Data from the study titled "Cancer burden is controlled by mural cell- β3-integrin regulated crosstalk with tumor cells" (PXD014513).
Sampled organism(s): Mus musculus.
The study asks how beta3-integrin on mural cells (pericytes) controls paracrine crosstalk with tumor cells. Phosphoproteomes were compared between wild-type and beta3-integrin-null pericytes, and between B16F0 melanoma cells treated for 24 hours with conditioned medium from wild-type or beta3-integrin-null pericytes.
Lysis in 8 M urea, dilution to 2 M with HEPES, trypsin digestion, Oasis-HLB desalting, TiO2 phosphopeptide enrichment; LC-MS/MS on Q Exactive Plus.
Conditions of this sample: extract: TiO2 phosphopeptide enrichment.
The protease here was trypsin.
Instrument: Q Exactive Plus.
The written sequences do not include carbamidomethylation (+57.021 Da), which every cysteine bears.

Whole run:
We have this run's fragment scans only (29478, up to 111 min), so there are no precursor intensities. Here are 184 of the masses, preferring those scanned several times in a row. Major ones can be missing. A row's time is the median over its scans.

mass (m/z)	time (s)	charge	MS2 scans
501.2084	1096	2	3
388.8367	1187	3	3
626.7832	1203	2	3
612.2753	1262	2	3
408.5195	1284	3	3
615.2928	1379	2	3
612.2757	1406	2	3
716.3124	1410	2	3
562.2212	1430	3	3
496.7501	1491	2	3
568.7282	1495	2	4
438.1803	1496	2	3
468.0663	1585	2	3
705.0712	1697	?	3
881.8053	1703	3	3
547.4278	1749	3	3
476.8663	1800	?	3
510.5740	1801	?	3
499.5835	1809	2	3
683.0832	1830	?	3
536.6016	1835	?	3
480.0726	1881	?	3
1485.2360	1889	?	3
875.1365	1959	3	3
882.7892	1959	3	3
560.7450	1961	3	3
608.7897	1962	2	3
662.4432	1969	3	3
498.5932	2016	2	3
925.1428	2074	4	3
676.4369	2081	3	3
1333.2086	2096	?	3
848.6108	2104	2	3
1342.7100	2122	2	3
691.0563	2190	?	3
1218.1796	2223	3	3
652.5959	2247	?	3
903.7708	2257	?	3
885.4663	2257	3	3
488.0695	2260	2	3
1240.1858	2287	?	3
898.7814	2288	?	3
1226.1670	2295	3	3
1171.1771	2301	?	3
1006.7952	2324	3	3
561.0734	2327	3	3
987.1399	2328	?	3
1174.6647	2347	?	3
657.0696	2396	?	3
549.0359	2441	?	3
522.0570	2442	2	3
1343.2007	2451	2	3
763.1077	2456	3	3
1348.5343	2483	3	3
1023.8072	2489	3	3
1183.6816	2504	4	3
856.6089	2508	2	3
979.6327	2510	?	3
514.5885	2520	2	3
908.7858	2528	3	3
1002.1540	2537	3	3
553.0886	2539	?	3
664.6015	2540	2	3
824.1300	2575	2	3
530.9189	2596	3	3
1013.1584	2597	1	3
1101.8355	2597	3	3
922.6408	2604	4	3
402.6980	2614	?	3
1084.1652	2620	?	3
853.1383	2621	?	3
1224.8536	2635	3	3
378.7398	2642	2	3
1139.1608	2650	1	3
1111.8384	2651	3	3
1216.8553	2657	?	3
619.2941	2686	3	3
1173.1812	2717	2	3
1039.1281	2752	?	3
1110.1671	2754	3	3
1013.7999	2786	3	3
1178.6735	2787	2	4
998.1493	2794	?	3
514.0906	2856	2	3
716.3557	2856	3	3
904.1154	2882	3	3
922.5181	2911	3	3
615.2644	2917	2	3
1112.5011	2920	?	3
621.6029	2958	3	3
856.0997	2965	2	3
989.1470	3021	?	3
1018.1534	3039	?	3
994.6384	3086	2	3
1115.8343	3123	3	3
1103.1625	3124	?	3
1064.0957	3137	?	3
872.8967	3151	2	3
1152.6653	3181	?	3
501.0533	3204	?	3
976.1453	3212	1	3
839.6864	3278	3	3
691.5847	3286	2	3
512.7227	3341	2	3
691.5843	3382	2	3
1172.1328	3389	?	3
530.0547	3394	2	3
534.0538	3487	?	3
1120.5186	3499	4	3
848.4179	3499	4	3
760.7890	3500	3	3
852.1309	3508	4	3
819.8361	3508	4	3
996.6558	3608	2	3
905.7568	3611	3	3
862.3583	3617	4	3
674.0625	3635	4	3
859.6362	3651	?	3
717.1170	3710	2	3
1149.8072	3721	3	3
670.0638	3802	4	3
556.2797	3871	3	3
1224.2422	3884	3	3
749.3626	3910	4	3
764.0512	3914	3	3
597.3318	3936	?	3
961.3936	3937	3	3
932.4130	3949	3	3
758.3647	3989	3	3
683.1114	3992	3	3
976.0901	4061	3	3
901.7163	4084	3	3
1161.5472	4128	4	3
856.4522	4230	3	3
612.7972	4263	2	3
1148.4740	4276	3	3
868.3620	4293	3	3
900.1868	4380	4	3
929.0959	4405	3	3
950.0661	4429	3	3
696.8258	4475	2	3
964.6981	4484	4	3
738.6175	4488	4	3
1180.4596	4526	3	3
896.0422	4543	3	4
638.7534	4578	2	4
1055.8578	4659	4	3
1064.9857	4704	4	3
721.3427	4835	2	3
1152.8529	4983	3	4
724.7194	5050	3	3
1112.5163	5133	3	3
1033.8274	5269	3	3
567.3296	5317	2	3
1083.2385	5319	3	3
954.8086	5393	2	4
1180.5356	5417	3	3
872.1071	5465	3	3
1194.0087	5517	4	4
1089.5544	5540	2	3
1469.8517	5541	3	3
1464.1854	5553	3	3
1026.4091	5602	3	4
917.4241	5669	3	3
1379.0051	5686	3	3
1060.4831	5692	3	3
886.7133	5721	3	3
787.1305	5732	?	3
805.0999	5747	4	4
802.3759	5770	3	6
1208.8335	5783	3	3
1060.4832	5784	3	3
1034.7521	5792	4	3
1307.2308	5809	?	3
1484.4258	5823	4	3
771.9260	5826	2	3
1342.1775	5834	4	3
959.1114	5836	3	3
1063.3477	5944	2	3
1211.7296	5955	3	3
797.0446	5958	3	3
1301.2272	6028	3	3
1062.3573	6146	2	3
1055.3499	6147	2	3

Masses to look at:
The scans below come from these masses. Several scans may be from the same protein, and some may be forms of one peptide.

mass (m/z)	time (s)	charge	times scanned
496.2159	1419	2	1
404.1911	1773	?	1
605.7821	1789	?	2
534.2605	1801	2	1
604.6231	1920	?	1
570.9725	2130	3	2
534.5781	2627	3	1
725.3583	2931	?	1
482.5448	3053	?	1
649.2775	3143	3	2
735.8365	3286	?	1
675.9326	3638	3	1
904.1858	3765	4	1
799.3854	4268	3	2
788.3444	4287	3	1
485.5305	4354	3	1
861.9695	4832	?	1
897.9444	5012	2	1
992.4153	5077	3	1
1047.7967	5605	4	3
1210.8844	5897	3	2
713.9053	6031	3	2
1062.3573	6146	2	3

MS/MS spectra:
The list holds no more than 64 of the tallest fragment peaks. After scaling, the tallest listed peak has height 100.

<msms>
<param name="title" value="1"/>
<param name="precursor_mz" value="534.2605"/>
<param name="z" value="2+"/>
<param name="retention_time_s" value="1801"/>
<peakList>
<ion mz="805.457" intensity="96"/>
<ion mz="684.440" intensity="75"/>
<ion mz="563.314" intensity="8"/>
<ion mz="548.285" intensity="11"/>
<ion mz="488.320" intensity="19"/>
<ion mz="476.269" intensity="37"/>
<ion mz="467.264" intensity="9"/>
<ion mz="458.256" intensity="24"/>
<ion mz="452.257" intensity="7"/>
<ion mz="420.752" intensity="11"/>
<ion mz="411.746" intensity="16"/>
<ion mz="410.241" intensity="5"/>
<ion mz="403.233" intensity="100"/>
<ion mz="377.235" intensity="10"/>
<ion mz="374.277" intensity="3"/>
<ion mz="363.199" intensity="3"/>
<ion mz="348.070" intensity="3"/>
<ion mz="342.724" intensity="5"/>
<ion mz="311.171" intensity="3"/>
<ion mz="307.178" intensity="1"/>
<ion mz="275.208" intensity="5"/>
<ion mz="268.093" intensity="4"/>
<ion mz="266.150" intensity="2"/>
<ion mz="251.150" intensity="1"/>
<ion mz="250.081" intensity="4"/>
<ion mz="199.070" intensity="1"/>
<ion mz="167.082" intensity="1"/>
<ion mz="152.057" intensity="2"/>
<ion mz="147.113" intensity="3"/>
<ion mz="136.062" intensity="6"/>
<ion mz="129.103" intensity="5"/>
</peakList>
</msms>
Best match: [Acetyl]-SSS[Phospho]PVNVKK
Posterior probability: 95%
What each peak is: 129.103 y1-H2O; 147.113 y1; 199.070 b2-H2O; 275.208 y2; 311.171 internal-PVN; 342.724 y6^2+; 374.277 y3; 377.235 y7-H3PO4^2+; 410.241 internal-PVNV; 420.752 y8-H3PO4^2+; 488.320 y4; 684.440 y6

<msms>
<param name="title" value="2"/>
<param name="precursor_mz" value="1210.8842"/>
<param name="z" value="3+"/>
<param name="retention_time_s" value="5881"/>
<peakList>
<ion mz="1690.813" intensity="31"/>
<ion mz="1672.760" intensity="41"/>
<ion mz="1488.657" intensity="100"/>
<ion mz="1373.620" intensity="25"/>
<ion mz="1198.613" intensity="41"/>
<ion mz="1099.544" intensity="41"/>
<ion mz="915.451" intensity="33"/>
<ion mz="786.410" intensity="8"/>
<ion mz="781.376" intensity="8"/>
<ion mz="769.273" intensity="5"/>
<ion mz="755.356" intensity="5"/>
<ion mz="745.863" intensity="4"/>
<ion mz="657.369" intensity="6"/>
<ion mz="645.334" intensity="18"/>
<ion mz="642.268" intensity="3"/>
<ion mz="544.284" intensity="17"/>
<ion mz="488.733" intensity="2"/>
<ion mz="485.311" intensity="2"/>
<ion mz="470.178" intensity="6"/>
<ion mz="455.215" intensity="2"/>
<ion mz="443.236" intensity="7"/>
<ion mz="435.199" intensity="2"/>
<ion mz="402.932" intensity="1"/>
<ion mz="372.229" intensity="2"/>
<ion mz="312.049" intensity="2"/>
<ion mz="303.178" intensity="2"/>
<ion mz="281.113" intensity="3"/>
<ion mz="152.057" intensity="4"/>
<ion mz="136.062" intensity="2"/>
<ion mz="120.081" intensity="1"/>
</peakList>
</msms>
Best match: DYRPIPELDVYEAEGLALDDEDVEELTAS[Phospho]QR
Posterior probability: 98%
What each peak is: 303.178 y2; 435.199 b3; 443.236 y4-H3PO4; 455.215 internal-PELD; 470.178 y3; 544.284 y5-H3PO4; 642.268 y5; 645.334 b5; 657.369 y6-H3PO4; 745.863 b12^2+; 781.376 b13^2+; 786.410 y7-H3PO4; 915.451 y8-H3PO4; 1099.544 b9; 1198.613 b10; 1373.620 y12-H3PO4; 1488.657 y13-H3PO4; 1690.813 b14

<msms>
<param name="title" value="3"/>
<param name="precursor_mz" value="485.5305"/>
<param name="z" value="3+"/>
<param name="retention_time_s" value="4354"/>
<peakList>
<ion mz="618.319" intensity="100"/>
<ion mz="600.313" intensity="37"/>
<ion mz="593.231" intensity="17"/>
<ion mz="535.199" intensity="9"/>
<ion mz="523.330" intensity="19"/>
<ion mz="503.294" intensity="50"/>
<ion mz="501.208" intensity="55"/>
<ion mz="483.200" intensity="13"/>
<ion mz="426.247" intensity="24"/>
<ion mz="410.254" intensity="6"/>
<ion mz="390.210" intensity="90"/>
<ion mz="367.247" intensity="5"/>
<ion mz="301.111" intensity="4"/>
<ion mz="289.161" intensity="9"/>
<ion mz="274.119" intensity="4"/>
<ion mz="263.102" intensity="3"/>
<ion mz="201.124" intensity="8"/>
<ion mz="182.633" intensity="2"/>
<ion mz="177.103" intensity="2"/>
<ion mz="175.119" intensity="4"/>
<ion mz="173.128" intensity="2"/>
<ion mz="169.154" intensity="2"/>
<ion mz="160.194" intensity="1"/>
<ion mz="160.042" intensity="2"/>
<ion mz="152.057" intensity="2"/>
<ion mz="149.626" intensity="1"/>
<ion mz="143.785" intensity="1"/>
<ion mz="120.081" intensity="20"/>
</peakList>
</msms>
Best match: T[Phospho]CSFGGFDLTNR
Posterior probability: 55%
Runners-up: TCS[Phospho]FGGFDLTNR (40%)
These differ only in where the modification sits.
What each peak is (best match): 120.081 imm F; 175.119 y1; 263.102 internal-FD; 289.161 y2; 390.210 y3; 503.294 y4; 535.199 b5-H3PO4; 600.313 y5-H2O; 618.319 y5

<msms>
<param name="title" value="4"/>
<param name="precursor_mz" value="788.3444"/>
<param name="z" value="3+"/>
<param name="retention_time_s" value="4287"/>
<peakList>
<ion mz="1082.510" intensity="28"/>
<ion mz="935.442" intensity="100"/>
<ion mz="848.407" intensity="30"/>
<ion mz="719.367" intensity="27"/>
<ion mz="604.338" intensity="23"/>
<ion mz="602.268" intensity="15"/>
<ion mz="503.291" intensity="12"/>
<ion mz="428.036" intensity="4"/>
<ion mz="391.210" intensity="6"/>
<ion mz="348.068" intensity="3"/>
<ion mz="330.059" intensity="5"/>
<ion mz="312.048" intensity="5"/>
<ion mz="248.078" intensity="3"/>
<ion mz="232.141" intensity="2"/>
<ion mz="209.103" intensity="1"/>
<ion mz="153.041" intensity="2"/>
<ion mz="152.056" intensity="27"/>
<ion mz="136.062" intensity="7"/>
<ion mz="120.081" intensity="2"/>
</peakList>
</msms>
Best match: AHS[Phospho]LLFENSDSFSEDTGTLGR
Posterior probability: 95%
What each peak is: 120.081 imm F; 209.103 b2; 232.141 y2; 391.210 b4-H3PO4; 503.291 y5; 602.268 b5; 604.338 y6; 719.367 y7; 848.407 y8; 935.442 y9; 1082.510 y10

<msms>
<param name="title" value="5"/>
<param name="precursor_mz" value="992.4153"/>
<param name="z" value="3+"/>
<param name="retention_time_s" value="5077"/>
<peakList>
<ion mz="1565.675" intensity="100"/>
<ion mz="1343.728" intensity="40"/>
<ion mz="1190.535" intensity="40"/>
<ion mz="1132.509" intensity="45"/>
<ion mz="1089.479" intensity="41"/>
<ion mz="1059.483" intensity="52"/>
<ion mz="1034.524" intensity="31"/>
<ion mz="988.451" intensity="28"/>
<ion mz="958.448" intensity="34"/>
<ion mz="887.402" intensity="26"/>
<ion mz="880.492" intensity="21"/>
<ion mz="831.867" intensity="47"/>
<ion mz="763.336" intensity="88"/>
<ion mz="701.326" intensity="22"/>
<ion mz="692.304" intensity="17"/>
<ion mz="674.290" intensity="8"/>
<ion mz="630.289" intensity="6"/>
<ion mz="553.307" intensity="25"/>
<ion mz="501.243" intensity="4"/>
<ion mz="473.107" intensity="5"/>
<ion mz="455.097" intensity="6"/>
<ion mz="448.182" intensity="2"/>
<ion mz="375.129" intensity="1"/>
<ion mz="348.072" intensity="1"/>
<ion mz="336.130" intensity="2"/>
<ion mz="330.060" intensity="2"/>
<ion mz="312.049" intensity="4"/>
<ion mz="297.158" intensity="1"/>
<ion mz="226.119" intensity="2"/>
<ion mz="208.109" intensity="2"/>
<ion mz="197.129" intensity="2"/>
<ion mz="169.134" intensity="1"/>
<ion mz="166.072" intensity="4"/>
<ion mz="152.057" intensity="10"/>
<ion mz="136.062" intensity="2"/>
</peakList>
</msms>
Best match: [Gln->pyro-Glu]-QSHPTSAAPQASS[Phospho]PPDYTMAWAEYYR
Posterior probability: 80%
Runners-up: [Gln->pyro-Glu]-QSHPTSAAPQAS[Phospho]SPPDYTMAWAEYYR (15%)
These differ only in where the modification sits.
What each peak is (best match): 226.119 internal-PQ; 297.158 internal-APQ; 336.130 b3; 501.243 y3; 630.289 y4; 674.290 b7-H2O; 692.304 b7; 701.326 y5; 763.336 b8; 831.867 y13^2+; 887.402 y6; 958.448 y7; 988.451 b10; 1059.483 b11; 1089.479 y8; 1190.535 y9; 1565.675 y12

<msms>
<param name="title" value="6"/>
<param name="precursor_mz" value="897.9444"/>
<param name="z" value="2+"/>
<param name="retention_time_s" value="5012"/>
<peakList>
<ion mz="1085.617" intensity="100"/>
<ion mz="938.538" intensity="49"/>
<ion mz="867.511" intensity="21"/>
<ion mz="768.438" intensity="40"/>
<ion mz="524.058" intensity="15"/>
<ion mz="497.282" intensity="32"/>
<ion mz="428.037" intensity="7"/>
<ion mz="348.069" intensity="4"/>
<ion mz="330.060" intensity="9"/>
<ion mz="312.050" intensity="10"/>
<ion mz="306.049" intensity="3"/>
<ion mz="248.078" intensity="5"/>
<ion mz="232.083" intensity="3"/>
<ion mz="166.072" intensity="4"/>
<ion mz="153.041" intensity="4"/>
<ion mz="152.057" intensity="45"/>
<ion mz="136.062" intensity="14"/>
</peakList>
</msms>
Best match: S[Phospho]SGPTSLFAVTVAPPGAR
Posterior probability: 30%
Runners-up: SSGPTS[Phospho]LFAVTVAPPGAR (25%); SSGPT[Phospho]SLFAVTVAPPGAR (20%); SS[Phospho]GPTSLFAVTVAPPGAR (15%)
These differ only in where the modification sits.
What each peak is (best match): 497.282 y5; 768.438 y8; 867.511 y9; 938.538 y10; 1085.617 y11

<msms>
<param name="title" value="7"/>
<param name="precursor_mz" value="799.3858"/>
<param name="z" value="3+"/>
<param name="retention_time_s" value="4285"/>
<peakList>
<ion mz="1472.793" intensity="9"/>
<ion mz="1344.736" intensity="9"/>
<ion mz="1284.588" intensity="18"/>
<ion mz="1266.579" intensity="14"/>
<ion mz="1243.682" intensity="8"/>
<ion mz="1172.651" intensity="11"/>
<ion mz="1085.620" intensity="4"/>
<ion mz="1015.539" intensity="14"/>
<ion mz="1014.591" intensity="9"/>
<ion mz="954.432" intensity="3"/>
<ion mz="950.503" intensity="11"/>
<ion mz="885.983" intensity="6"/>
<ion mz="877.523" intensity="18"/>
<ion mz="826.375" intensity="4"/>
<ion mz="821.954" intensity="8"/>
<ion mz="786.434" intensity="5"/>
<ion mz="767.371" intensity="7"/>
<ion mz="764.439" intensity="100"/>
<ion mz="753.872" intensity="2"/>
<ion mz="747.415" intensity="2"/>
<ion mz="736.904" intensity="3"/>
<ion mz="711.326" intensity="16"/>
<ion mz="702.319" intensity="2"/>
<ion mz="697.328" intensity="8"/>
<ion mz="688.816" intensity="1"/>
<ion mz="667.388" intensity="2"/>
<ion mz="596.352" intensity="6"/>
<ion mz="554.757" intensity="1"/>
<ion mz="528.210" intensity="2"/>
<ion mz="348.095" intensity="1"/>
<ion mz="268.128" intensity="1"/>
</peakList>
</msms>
Best match: S[Phospho]PTMEQAVQTASAHLPAPAPVGR
Posterior probability: 90%
Runners-up: SPT[Phospho]MEQAVQTASAHLPAPAPVGR (10%)
These differ only in where the modification sits.
What each peak is (best match): 268.128 b3-H3PO4; 348.095 b3-H2O; 528.210 b5-H3PO4; 596.352 y6; 667.388 y7; 711.326 b14-H3PO4^2+; 736.904 y15^2+; 747.415 y8-NH3; 764.439 y8; 786.434 y16^2+; 821.954 y17^2+; 826.375 b8-H3PO4; 877.523 y9; 885.983 y18^2+; 950.503 y19^2+; 954.432 b9-H3PO4; 1014.591 y10; 1085.620 y11; 1172.651 y12; 1243.682 y13; 1284.588 b13-H3PO4; 1344.736 y14; 1472.793 y15

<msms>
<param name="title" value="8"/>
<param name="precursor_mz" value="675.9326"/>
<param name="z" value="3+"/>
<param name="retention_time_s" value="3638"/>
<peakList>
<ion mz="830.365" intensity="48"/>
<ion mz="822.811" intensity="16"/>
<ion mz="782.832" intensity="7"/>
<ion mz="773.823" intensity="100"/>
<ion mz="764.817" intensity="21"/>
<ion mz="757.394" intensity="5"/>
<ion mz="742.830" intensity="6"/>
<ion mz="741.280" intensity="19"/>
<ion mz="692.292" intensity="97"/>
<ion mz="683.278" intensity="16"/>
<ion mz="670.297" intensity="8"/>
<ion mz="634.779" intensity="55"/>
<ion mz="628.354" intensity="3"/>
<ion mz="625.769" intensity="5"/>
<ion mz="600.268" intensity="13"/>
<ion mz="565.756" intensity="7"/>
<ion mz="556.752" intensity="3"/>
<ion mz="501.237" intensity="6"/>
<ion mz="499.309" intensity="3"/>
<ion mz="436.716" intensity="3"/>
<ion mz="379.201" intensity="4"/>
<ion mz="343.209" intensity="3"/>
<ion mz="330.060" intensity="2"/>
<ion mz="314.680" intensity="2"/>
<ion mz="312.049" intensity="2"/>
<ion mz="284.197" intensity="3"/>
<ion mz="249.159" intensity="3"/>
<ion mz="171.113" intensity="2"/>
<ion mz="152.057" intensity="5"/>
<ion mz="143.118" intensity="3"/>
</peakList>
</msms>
Best match: GLLYDS[Phospho]S[Phospho]EEDEERPAR
Posterior probability: 85%
Runners-up: GLLY[Phospho]DSS[Phospho]EEDEERPAR (10%)
These differ only in where the modification sits.
What each peak is (best match): 143.118 a2; 171.113 b2; 284.197 b3; 314.680 y5^2+; 343.209 y3; 379.201 y6^2+; 436.716 y7^2+; 499.309 y4; 501.237 y8^2+; 556.752 y9-H2O^2+; 565.756 y9^2+; 600.268 y10-H3PO4^2+; 628.354 y5; 741.280 y12-H3PO4^2+; 757.394 y6; 822.811 y13-H3PO4^2+

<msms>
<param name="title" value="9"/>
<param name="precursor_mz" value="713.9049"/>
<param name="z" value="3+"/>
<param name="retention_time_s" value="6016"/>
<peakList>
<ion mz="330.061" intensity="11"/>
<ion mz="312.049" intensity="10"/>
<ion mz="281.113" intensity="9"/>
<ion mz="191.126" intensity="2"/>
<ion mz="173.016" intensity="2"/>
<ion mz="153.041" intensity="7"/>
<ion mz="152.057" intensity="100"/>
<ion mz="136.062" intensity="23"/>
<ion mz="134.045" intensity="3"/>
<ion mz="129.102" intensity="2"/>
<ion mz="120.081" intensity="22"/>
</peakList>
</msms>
Best match: KEES[Phospho]EES[Phospho]EDDM[Oxidation]GFGLFD
Posterior probability: 60%
What each peak is: 120.081 imm F; 134.045 y1; 281.113 y2

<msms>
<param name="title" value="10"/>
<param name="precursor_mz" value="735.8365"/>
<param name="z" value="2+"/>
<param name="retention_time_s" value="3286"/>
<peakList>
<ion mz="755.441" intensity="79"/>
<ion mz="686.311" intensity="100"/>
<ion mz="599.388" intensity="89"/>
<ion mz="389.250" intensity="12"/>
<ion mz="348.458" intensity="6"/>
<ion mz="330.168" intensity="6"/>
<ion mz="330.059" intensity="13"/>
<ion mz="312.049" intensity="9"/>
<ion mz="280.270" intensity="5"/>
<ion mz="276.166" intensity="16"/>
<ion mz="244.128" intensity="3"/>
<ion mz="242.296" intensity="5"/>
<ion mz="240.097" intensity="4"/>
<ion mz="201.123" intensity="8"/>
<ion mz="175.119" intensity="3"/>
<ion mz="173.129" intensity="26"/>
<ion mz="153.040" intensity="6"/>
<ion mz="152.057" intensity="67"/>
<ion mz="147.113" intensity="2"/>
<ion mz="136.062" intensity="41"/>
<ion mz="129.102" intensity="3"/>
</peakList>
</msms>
Best match: SLEQCSS[Phospho]PLLTR
Posterior probability: 75%
Runners-up: SLEQCS[Phospho]SPLLTR (20%)
These differ only in where the modification sits.
What each peak is (best match): 173.129 a2; 175.119 y1; 201.123 b2; 276.166 y2; 330.168 b3; 389.250 y3; 599.388 y5; 755.441 y7-H3PO4

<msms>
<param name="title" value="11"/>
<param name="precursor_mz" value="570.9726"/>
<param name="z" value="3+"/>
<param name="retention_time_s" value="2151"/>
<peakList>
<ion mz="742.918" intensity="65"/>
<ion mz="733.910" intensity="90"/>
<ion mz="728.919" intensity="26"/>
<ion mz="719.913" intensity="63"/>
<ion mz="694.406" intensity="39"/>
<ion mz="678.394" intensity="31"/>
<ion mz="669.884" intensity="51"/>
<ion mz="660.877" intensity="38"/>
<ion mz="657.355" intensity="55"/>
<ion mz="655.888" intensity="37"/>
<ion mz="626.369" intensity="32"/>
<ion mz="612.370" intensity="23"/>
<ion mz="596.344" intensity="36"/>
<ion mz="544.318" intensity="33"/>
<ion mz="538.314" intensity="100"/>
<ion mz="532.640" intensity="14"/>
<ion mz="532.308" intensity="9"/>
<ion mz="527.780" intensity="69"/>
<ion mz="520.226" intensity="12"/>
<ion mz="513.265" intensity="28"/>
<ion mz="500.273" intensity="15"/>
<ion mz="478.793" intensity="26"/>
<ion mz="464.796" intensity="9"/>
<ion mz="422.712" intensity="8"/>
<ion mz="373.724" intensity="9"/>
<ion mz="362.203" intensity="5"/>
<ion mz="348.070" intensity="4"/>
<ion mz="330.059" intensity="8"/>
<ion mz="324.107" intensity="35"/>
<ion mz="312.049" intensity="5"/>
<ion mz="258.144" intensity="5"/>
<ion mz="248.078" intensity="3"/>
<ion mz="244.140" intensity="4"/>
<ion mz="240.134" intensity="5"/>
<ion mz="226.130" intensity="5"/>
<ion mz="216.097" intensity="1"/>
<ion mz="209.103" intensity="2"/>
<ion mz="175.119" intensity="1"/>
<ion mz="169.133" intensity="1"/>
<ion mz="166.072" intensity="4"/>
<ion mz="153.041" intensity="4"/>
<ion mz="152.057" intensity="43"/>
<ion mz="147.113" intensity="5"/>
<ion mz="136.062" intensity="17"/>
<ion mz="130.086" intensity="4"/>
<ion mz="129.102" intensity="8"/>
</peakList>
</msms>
Best match: RS[Phospho]PVPARPLPPTSQK
Posterior probability: 99%
What each peak is: 129.102 y1-H2O; 130.086 y1-NH3; 147.113 y1; 216.097 internal-SQ; 226.130 b2-H3PO4; 258.144 y2-NH3; 324.107 b2; 362.203 y3; 373.724 b7-H3PO4^2+; 422.712 b7^2+; 478.793 b9-H3PO4^2+; 520.226 b4; 527.780 b9^2+; 538.314 precursor-H3PO4^3+; 596.344 y11^2+; 626.369 b12-H3PO4^2+; 657.355 y6; 669.884 b13-H3PO4^2+; 694.406 y13^2+; 728.919 y14-H3PO4^2+; 733.910 b14-H3PO4^2+

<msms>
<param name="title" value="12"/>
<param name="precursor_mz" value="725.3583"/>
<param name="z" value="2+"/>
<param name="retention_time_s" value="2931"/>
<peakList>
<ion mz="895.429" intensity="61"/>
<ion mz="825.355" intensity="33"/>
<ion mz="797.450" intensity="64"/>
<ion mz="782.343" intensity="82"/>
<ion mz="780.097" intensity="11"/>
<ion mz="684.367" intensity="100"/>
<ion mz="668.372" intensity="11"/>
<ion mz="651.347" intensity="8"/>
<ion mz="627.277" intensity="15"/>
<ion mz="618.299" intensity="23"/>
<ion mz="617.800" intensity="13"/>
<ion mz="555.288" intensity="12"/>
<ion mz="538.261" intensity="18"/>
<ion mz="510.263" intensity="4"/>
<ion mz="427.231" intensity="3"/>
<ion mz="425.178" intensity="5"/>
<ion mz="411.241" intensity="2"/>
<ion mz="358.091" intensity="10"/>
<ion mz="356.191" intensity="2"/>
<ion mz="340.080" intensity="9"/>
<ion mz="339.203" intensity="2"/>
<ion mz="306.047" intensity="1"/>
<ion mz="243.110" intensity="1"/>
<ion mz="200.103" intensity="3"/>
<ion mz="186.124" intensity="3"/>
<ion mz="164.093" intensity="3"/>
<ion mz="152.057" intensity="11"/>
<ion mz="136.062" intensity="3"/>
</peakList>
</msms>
Best match: GAAQNIIPAS[Phospho]TGAAK
Posterior probability: 40%
Runners-up: GAAQNIIPAST[Phospho]GAAK (20%)
These differ only in where the modification sits.
What each peak is (best match): 200.103 b3; 243.110 internal-QN; 356.191 internal-QNI; 425.178 b5-NH3; 427.231 internal-AQNI; 538.261 b6-NH3; 555.288 b6; 651.347 b7-NH3; 668.372 b7; 684.367 y8-H3PO4; 782.343 y8; 797.450 y9-H3PO4; 895.429 y9

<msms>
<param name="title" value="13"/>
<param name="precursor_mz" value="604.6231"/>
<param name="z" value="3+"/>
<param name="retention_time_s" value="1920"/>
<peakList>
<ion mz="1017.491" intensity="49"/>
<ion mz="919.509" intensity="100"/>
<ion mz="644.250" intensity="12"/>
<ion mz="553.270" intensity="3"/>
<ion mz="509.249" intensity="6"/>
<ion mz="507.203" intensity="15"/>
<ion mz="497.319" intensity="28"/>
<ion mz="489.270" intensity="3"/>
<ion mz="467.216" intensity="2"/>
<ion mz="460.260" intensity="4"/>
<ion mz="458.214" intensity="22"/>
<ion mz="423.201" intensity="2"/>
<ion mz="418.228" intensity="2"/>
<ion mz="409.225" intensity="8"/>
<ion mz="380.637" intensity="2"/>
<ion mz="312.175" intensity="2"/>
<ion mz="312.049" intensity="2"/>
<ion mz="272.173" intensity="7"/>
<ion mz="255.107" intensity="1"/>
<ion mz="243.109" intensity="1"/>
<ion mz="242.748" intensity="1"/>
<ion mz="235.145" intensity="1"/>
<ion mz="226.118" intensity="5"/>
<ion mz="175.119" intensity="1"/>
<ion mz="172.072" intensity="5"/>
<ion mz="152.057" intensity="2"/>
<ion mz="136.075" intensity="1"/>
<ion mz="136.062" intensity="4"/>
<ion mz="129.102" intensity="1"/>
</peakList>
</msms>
Best match: GNAGGGGPQVPQQS[Phospho]PPKR
Posterior probability: 90%
What each peak is: 172.072 b2; 175.119 y1; 226.118 internal-PQ; 243.109 b3; 460.260 y8-H3PO4^2+; 497.319 y4; 509.249 y8^2+; 919.509 y8-H3PO4; 1017.491 y8

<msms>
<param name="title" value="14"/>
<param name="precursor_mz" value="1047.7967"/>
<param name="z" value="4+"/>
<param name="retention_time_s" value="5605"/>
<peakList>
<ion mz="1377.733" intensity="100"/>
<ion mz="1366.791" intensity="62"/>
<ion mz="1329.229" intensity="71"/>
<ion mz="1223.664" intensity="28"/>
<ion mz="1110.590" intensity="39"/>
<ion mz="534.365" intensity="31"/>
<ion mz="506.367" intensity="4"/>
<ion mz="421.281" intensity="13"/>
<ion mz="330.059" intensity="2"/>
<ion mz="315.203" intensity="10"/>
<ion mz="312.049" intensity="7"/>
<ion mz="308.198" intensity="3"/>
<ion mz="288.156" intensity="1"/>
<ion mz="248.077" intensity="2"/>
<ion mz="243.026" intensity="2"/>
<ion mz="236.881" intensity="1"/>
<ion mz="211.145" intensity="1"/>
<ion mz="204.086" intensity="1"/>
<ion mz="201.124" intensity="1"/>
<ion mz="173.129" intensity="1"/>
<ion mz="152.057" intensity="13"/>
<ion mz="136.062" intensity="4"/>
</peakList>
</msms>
Best match: TVSLCLEPPLIIPPSS[Phospho]PSPPLPTHIPPEPPRS[Phospho]PLVPAK
Posterior probability: 25%
Runners-up: TVSLCLEPPLIIPPSSPS[Phospho]PPLPTHIPPEPPRS[Phospho]PLVPAK (25%); TVSLCLEPPLIIPPS[Phospho]SPSPPLPTHIPPEPPRS[Phospho]PLVPAK (5%)
These differ only in where the modification sits.
What each peak is (best match): 173.129 a2; 201.124 b2; 211.145 internal-PL; 288.156 b3; 308.198 internal-PPL; 315.203 y3; 421.281 internal-PPLI; 534.365 internal-PPLII; 1110.590 b10; 1223.664 b11; 1366.791 y13-H3PO4; 1377.733 y26-H3PO4^2+

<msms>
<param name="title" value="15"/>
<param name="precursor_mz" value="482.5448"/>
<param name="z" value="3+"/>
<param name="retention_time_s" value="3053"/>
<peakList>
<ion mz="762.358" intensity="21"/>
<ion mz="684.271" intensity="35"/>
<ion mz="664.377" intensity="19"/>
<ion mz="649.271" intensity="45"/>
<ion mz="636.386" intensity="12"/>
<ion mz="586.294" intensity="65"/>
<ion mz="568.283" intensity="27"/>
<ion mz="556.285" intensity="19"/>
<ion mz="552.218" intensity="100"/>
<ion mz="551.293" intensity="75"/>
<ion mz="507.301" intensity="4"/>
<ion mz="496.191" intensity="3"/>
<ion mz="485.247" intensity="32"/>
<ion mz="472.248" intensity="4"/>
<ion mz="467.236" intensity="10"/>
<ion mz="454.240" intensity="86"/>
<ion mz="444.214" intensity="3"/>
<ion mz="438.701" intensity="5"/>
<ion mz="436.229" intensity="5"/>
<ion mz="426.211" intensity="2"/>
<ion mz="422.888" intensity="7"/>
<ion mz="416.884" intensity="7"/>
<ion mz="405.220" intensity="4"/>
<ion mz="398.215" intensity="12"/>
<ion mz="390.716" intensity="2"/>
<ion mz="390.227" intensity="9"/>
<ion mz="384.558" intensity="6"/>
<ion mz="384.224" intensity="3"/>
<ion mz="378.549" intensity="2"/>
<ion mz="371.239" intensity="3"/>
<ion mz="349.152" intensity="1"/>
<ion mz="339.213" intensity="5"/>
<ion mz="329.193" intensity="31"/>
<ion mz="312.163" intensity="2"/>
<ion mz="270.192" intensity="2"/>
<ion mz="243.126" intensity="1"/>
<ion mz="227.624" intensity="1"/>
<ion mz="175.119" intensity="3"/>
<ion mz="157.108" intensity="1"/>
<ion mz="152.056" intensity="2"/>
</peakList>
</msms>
Best match: RIS[Phospho]DPLTSS[Phospho]PGR
Posterior probability: 98%
What each peak is: 157.108 y1-H2O; 175.119 y1; 227.624 b4-H3PO4^2+; 243.126 y5-H3PO4^2+; 270.192 b2; 312.163 y3-NH3; 329.193 y3; 339.213 b3-H3PO4; 398.215 y4-H3PO4; 438.701 y8-H2O^2+; 454.240 b4-H3PO4; 485.247 y5-H3PO4; 496.191 y4; 551.293 b5-H3PO4; 552.218 b4; 586.294 y6-H3PO4; 649.271 b5; 664.377 b6-H3PO4; 684.271 y6; 762.358 b6

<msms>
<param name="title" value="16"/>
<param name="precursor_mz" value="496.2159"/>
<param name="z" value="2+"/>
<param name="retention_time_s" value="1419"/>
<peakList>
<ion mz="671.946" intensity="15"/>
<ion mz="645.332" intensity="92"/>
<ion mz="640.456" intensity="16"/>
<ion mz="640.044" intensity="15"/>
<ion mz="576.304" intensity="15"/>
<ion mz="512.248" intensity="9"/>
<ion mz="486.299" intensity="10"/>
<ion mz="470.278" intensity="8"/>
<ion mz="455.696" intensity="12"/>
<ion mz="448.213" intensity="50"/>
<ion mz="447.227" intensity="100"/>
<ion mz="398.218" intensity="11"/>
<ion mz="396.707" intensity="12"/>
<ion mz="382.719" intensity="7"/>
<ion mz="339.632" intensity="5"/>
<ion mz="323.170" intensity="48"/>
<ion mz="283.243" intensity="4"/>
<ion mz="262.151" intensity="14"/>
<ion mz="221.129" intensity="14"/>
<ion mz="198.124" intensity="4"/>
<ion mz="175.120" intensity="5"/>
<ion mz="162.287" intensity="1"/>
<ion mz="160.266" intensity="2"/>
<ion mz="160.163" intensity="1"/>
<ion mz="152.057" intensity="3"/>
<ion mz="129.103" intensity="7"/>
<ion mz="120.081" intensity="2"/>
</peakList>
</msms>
Best match: TFS[Phospho]KGESR
Posterior probability: 95%
What each peak is: 120.081 imm F; 175.120 y1; 221.129 a2; 262.151 y2; 323.170 y6-H3PO4^2+; 396.707 y7-H3PO4^2+; 447.227 precursor-H3PO4^2+; 448.213 y4; 576.304 y5; 645.332 y6-H3PO4

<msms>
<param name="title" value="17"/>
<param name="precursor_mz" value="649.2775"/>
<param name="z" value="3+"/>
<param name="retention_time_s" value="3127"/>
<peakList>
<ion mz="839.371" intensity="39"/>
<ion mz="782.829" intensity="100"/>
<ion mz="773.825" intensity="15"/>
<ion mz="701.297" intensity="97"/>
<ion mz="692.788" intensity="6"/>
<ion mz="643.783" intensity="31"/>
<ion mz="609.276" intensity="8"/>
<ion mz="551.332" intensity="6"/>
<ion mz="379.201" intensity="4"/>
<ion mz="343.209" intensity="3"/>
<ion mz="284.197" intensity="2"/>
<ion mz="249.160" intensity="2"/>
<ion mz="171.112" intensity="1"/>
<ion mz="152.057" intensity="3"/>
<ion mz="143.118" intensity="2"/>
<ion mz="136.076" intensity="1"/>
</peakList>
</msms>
Compared with scan 8, this peptide measures about 79.97 Da lighter. The peaks in common include that scan's b2, b3, y3 and y6^2+.
Best match: GLLYDS[Phospho]SEEDEERPAR
Posterior probability: 85%
What each peak is: 136.076 imm Y; 143.118 a2; 171.112 b2; 284.197 b3; 343.209 y3; 379.201 y6^2+; 609.276 y10^2+; 643.783 y11-H3PO4^2+; 701.297 y12-H3PO4^2+; 782.829 y13-H3PO4^2+; 839.371 y14-H3PO4^2+

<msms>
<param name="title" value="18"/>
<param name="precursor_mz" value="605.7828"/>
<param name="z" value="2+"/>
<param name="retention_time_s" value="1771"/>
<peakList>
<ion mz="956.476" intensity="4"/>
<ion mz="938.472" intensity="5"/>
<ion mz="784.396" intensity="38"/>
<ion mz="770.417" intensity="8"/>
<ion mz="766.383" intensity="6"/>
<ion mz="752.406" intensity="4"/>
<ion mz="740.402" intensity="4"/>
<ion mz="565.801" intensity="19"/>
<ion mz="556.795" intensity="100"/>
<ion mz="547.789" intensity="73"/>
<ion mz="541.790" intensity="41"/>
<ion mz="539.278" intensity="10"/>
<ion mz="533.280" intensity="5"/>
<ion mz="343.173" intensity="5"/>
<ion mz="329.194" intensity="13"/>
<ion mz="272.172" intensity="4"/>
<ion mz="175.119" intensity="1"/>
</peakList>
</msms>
Best match: RADALTSS[Phospho]PGR
Posterior probability: 80%
Runners-up: RADALTS[Phospho]SPGR (5%)
These differ only in where the modification sits.
What each peak is (best match): 175.119 y1; 329.194 y3; 343.173 b3; 556.795 precursor-H3PO4^2+; 770.417 y8-H3PO4; 784.396 b8-H3PO4; 938.472 b10-H3PO4; 956.476 y10-H3PO4

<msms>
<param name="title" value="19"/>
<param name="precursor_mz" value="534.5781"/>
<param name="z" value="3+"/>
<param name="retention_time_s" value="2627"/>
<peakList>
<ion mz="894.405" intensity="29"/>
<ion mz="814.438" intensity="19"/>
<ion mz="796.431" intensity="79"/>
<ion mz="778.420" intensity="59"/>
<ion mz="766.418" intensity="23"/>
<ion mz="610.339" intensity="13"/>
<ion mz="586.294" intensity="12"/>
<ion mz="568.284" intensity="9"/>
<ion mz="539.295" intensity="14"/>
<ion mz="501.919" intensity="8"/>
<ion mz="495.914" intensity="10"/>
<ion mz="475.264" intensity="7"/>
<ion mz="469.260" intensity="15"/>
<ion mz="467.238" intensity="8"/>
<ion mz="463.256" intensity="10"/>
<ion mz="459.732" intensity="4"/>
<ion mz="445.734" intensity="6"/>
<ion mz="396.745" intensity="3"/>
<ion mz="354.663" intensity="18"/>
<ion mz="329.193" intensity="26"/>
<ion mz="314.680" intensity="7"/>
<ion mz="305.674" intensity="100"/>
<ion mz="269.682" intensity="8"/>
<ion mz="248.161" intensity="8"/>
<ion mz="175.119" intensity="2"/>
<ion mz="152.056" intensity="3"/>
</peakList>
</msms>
Best match: RRIS[Phospho]DPLTSS[Phospho]PGR
Posterior probability: 65%
Runners-up: RRIS[Phospho]DPLTS[Phospho]SPGR (15%); RRIS[Phospho]DPLT[Phospho]SSPGR (5%)
These differ only in where the modification sits.
What each peak is (best match): 175.119 y1; 248.161 b4-H3PO4^2+; 305.674 b5-H3PO4^2+; 329.193 y3; 354.663 b5^2+; 459.732 b7^2+; 501.919 precursor-H3PO4^3+; 586.294 y6-H3PO4; 610.339 b5-H3PO4; 796.431 y8-H3PO4; 894.405 y8

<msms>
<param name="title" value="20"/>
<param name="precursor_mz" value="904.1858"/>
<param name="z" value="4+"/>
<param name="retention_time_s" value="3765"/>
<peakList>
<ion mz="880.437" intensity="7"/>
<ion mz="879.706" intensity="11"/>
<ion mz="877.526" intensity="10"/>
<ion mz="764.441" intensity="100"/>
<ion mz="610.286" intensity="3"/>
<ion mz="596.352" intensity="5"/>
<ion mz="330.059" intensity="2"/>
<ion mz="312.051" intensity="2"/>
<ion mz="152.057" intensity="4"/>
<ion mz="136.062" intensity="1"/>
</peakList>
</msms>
Best match: SS[Phospho]PQLDPLRKS[Phospho]PTM[Oxidation]EQAVQTASAHLPAPAPVGR
Posterior probability: 25%
Runners-up: SS[Phospho]PQLDPLRKSPTM[Oxidation]EQAVQTAS[Phospho]AHLPAPAPVGR (5%); S[Phospho]SPQLDPLRKS[Phospho]PTM[Oxidation]EQAVQTASAHLPAPAPVGR (5%)
These differ only in where the modification sits.
What each peak is (best match): 596.352 y6; 610.286 b6-H3PO4; 764.441 y8; 877.526 y9; 879.706 precursor-H3PO4^4+

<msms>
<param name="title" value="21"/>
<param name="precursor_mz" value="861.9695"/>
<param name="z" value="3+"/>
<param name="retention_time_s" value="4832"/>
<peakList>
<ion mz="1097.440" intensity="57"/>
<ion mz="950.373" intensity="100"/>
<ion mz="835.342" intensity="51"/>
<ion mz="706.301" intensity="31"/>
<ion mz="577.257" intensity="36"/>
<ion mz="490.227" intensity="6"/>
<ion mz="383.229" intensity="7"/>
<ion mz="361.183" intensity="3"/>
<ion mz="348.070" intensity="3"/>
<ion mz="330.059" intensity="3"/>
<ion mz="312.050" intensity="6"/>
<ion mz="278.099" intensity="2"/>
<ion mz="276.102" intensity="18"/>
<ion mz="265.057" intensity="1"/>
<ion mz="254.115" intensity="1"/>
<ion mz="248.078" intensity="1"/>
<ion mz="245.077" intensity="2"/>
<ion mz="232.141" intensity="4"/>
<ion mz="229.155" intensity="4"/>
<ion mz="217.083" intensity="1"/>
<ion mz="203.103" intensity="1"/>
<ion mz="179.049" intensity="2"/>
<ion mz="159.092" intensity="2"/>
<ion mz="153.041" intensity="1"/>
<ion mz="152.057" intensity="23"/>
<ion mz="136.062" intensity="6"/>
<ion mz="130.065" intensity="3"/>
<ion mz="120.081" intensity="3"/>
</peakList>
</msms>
Best match: TEDGGWEWS[Phospho]DDEFDEESEEGR
Posterior probability: 60%
Runners-up: T[Phospho]EDGGWEWSDDEFDEESEEGR (30%)
These differ only in where the modification sits.
What each peak is (best match): 120.081 imm F; 159.092 imm W; 203.103 a2; 217.083 internal-ES; 232.141 y2; 245.077 internal-ED; 361.183 y3; 490.227 y4; 577.257 y5; 706.301 y6; 835.342 y7; 950.373 y8; 1097.440 y9

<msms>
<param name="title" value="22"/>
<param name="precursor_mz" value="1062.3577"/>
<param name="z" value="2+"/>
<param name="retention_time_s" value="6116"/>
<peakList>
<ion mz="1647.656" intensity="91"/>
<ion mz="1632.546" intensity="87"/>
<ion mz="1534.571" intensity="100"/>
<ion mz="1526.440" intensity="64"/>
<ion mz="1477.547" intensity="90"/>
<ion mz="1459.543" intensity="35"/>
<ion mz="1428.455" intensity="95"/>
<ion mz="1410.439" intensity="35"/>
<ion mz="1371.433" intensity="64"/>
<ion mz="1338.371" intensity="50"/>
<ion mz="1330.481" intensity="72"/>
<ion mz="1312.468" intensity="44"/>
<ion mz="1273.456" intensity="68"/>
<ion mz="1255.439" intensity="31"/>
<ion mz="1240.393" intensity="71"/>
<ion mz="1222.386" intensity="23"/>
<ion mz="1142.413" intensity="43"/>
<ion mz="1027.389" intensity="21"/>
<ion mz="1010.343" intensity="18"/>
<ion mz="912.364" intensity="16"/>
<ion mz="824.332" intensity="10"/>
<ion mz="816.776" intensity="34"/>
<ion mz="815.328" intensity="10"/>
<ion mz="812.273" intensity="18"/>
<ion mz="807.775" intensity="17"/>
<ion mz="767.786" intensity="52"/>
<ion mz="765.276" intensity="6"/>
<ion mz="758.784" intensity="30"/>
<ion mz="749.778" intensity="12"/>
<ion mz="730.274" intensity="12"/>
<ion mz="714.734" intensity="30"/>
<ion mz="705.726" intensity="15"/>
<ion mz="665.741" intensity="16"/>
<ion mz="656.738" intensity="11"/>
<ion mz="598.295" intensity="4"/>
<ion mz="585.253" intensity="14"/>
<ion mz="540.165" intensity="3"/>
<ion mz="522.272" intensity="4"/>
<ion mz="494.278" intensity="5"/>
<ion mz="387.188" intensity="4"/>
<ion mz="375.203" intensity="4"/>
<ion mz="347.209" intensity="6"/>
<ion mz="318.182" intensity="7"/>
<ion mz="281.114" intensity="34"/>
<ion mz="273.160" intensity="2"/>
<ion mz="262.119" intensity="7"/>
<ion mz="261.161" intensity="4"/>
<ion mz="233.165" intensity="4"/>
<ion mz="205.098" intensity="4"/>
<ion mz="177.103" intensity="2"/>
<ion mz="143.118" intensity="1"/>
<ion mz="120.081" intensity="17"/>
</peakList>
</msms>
Best match: KEES[Phospho]EES[Phospho]EDDMGFGLFD
Posterior probability: 99%
What each peak is: 120.081 imm F; 177.103 internal-GF-CO; 205.098 internal-GF; 233.165 internal-LF-CO; 261.161 internal-LF; 262.119 internal-GFG; 281.114 y2; 318.182 internal-FGL; 375.203 internal-GFGL; 387.188 b3; 585.253 b5-H3PO4; 598.295 y5; 714.734 b12-H3PO4^2+; 812.273 b6; 816.776 b14-H3PO4^2+; 1010.343 b8-H3PO4; 1240.393 b10-H3PO4; 1338.371 b10; 1371.433 b11-H3PO4; 1428.455 b12-H3PO4; 1526.440 b12; 1632.546 b14-H3PO4

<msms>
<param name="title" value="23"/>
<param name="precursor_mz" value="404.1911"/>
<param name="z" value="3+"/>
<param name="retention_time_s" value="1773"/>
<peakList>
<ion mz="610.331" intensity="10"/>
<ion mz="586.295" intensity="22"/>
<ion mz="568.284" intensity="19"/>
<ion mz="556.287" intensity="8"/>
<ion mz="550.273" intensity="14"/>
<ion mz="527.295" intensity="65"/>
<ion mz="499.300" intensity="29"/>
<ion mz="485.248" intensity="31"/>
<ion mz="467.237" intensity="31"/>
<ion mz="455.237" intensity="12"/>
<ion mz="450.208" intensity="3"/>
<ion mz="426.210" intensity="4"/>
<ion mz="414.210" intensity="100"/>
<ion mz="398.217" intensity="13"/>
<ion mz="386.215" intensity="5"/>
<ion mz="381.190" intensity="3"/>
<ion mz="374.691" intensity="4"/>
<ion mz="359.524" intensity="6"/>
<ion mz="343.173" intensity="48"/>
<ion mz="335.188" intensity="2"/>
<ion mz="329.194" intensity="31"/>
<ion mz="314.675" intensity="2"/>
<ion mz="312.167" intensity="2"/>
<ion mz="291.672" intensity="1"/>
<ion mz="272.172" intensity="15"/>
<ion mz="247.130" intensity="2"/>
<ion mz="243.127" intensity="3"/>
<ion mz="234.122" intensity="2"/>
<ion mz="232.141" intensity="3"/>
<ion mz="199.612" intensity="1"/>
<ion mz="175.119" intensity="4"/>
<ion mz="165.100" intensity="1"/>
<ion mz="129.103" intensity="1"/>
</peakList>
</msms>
Best match: RADALTSS[Phospho]PGR
Posterior probability: 98%
What each peak is: 165.100 y3^2+; 175.119 y1; 199.612 y4-H3PO4^2+; 232.141 y2; 243.127 y5-H3PO4^2+; 312.167 y3-NH3; 314.675 b6^2+; 329.194 y3; 343.173 b3; 386.215 a4; 398.217 y4-H3PO4; 414.210 b4; 485.248 y5-H3PO4; 499.300 a5; 527.295 b5; 586.295 y6-H3PO4; 610.331 b6-H2O

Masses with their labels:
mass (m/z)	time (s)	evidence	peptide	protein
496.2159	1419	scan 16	TFS[Phospho]KGESR	Sash1
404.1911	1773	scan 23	RADALTSS[Phospho]PGR	Mcm2
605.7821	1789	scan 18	RADALTSS[Phospho]PGR (site uncertain)	Mcm2
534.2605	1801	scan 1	[Acetyl]-SSS[Phospho]PVNVKK	Hnrnpu
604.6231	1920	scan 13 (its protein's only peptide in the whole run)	GNAGGGGPQVPQQS[Phospho]PPKR	Fam53c (rests on one peptide)
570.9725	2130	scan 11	RS[Phospho]PVPARPLPPTSQK	Lsm14a
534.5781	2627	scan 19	RRIS[Phospho]DPLTSS[Phospho]PGR (site uncertain)	Mcm2
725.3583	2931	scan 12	GAAQNIIPAS[Phospho]TGAAK (only a guess)	Gapdh, if the peptide is right
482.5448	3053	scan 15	RIS[Phospho]DPLTSS[Phospho]PGR	Mcm2
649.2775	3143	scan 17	GLLYDS[Phospho]SEEDEERPAR	Mcm2
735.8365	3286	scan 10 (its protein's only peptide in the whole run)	SLEQCSS[Phospho]PLLTR (site uncertain)	Mbip (rests on one peptide)
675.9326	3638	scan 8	GLLYDS[Phospho]S[Phospho]EEDEERPAR (site uncertain)	Mcm2
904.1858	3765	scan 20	SS[Phospho]PQLDPLRKS[Phospho]PTM[Oxidation]EQAVQTASAHLPAPAPVGR (only a guess)	Lsm14a, if the peptide is right
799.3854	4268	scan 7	S[Phospho]PTMEQAVQTASAHLPAPAPVGR (site uncertain)	Lsm14a
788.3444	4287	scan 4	AHS[Phospho]LLFENSDSFSEDTGTLGR	Phactr4
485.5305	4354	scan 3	T[Phospho]CSFGGFDLTNR (site uncertain)	Sash1
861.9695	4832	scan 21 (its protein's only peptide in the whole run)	TEDGGWEWS[Phospho]DDEFDEESEEGR (site uncertain)	Oxsr1 (rests on one peptide)
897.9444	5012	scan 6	S[Phospho]SGPTSLFAVTVAPPGAR (site uncertain)	Hnrnpu
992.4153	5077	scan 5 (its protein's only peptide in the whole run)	[Gln->pyro-Glu]-QSHPTSAAPQASS[Phospho]PPDYTMAWAEYYR (site uncertain)	Fubp3 (rests on one peptide)
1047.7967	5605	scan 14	TVSLCLEPPLIIPPSS[Phospho]PSPPLPTHIPPEPPRS[Phospho]PLVPAK (only a guess)	Phactr4, if the peptide is right
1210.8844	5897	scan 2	DYRPIPELDVYEAEGLALDDEDVEELTAS[Phospho]QR	Mcm2
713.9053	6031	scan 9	KEES[Phospho]EES[Phospho]EDDM[Oxidation]GFGLFD (uncertain)	Rplp1, if the peptide is right
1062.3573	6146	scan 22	KEES[Phospho]EES[Phospho]EDDMGFGLFD	Rplp1

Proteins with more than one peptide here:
- Scans 1 and 6: 2 peptides of Heterogeneous nuclear ribonucleoprotein U (Hnrnpu, Q8VEK3). These scans cover residues 2-10 and 182-199 of its 800 residues.
- Scans 2, 8, 15, 17, 18, 19 and 23: 5 peptides of DNA replication licensing factor MCM2 (Mcm2, P97310). These scans cover residues 18-30, 34-44, 80-110 and 134-149 of its 904 residues.
- Scans 3 and 16: 2 peptides of SAM and SH3 domain-containing protein 1 (Sash1, P59808). These scans cover residues 346-353 and 398-409 of its 1230 residues.
- Scans 7 and 11: 2 peptides of Protein LSM14 homolog A (Lsm14a, Q8K2F8). These scans cover residues 192-229 of its 462 residues. Scan 20 may belong here too.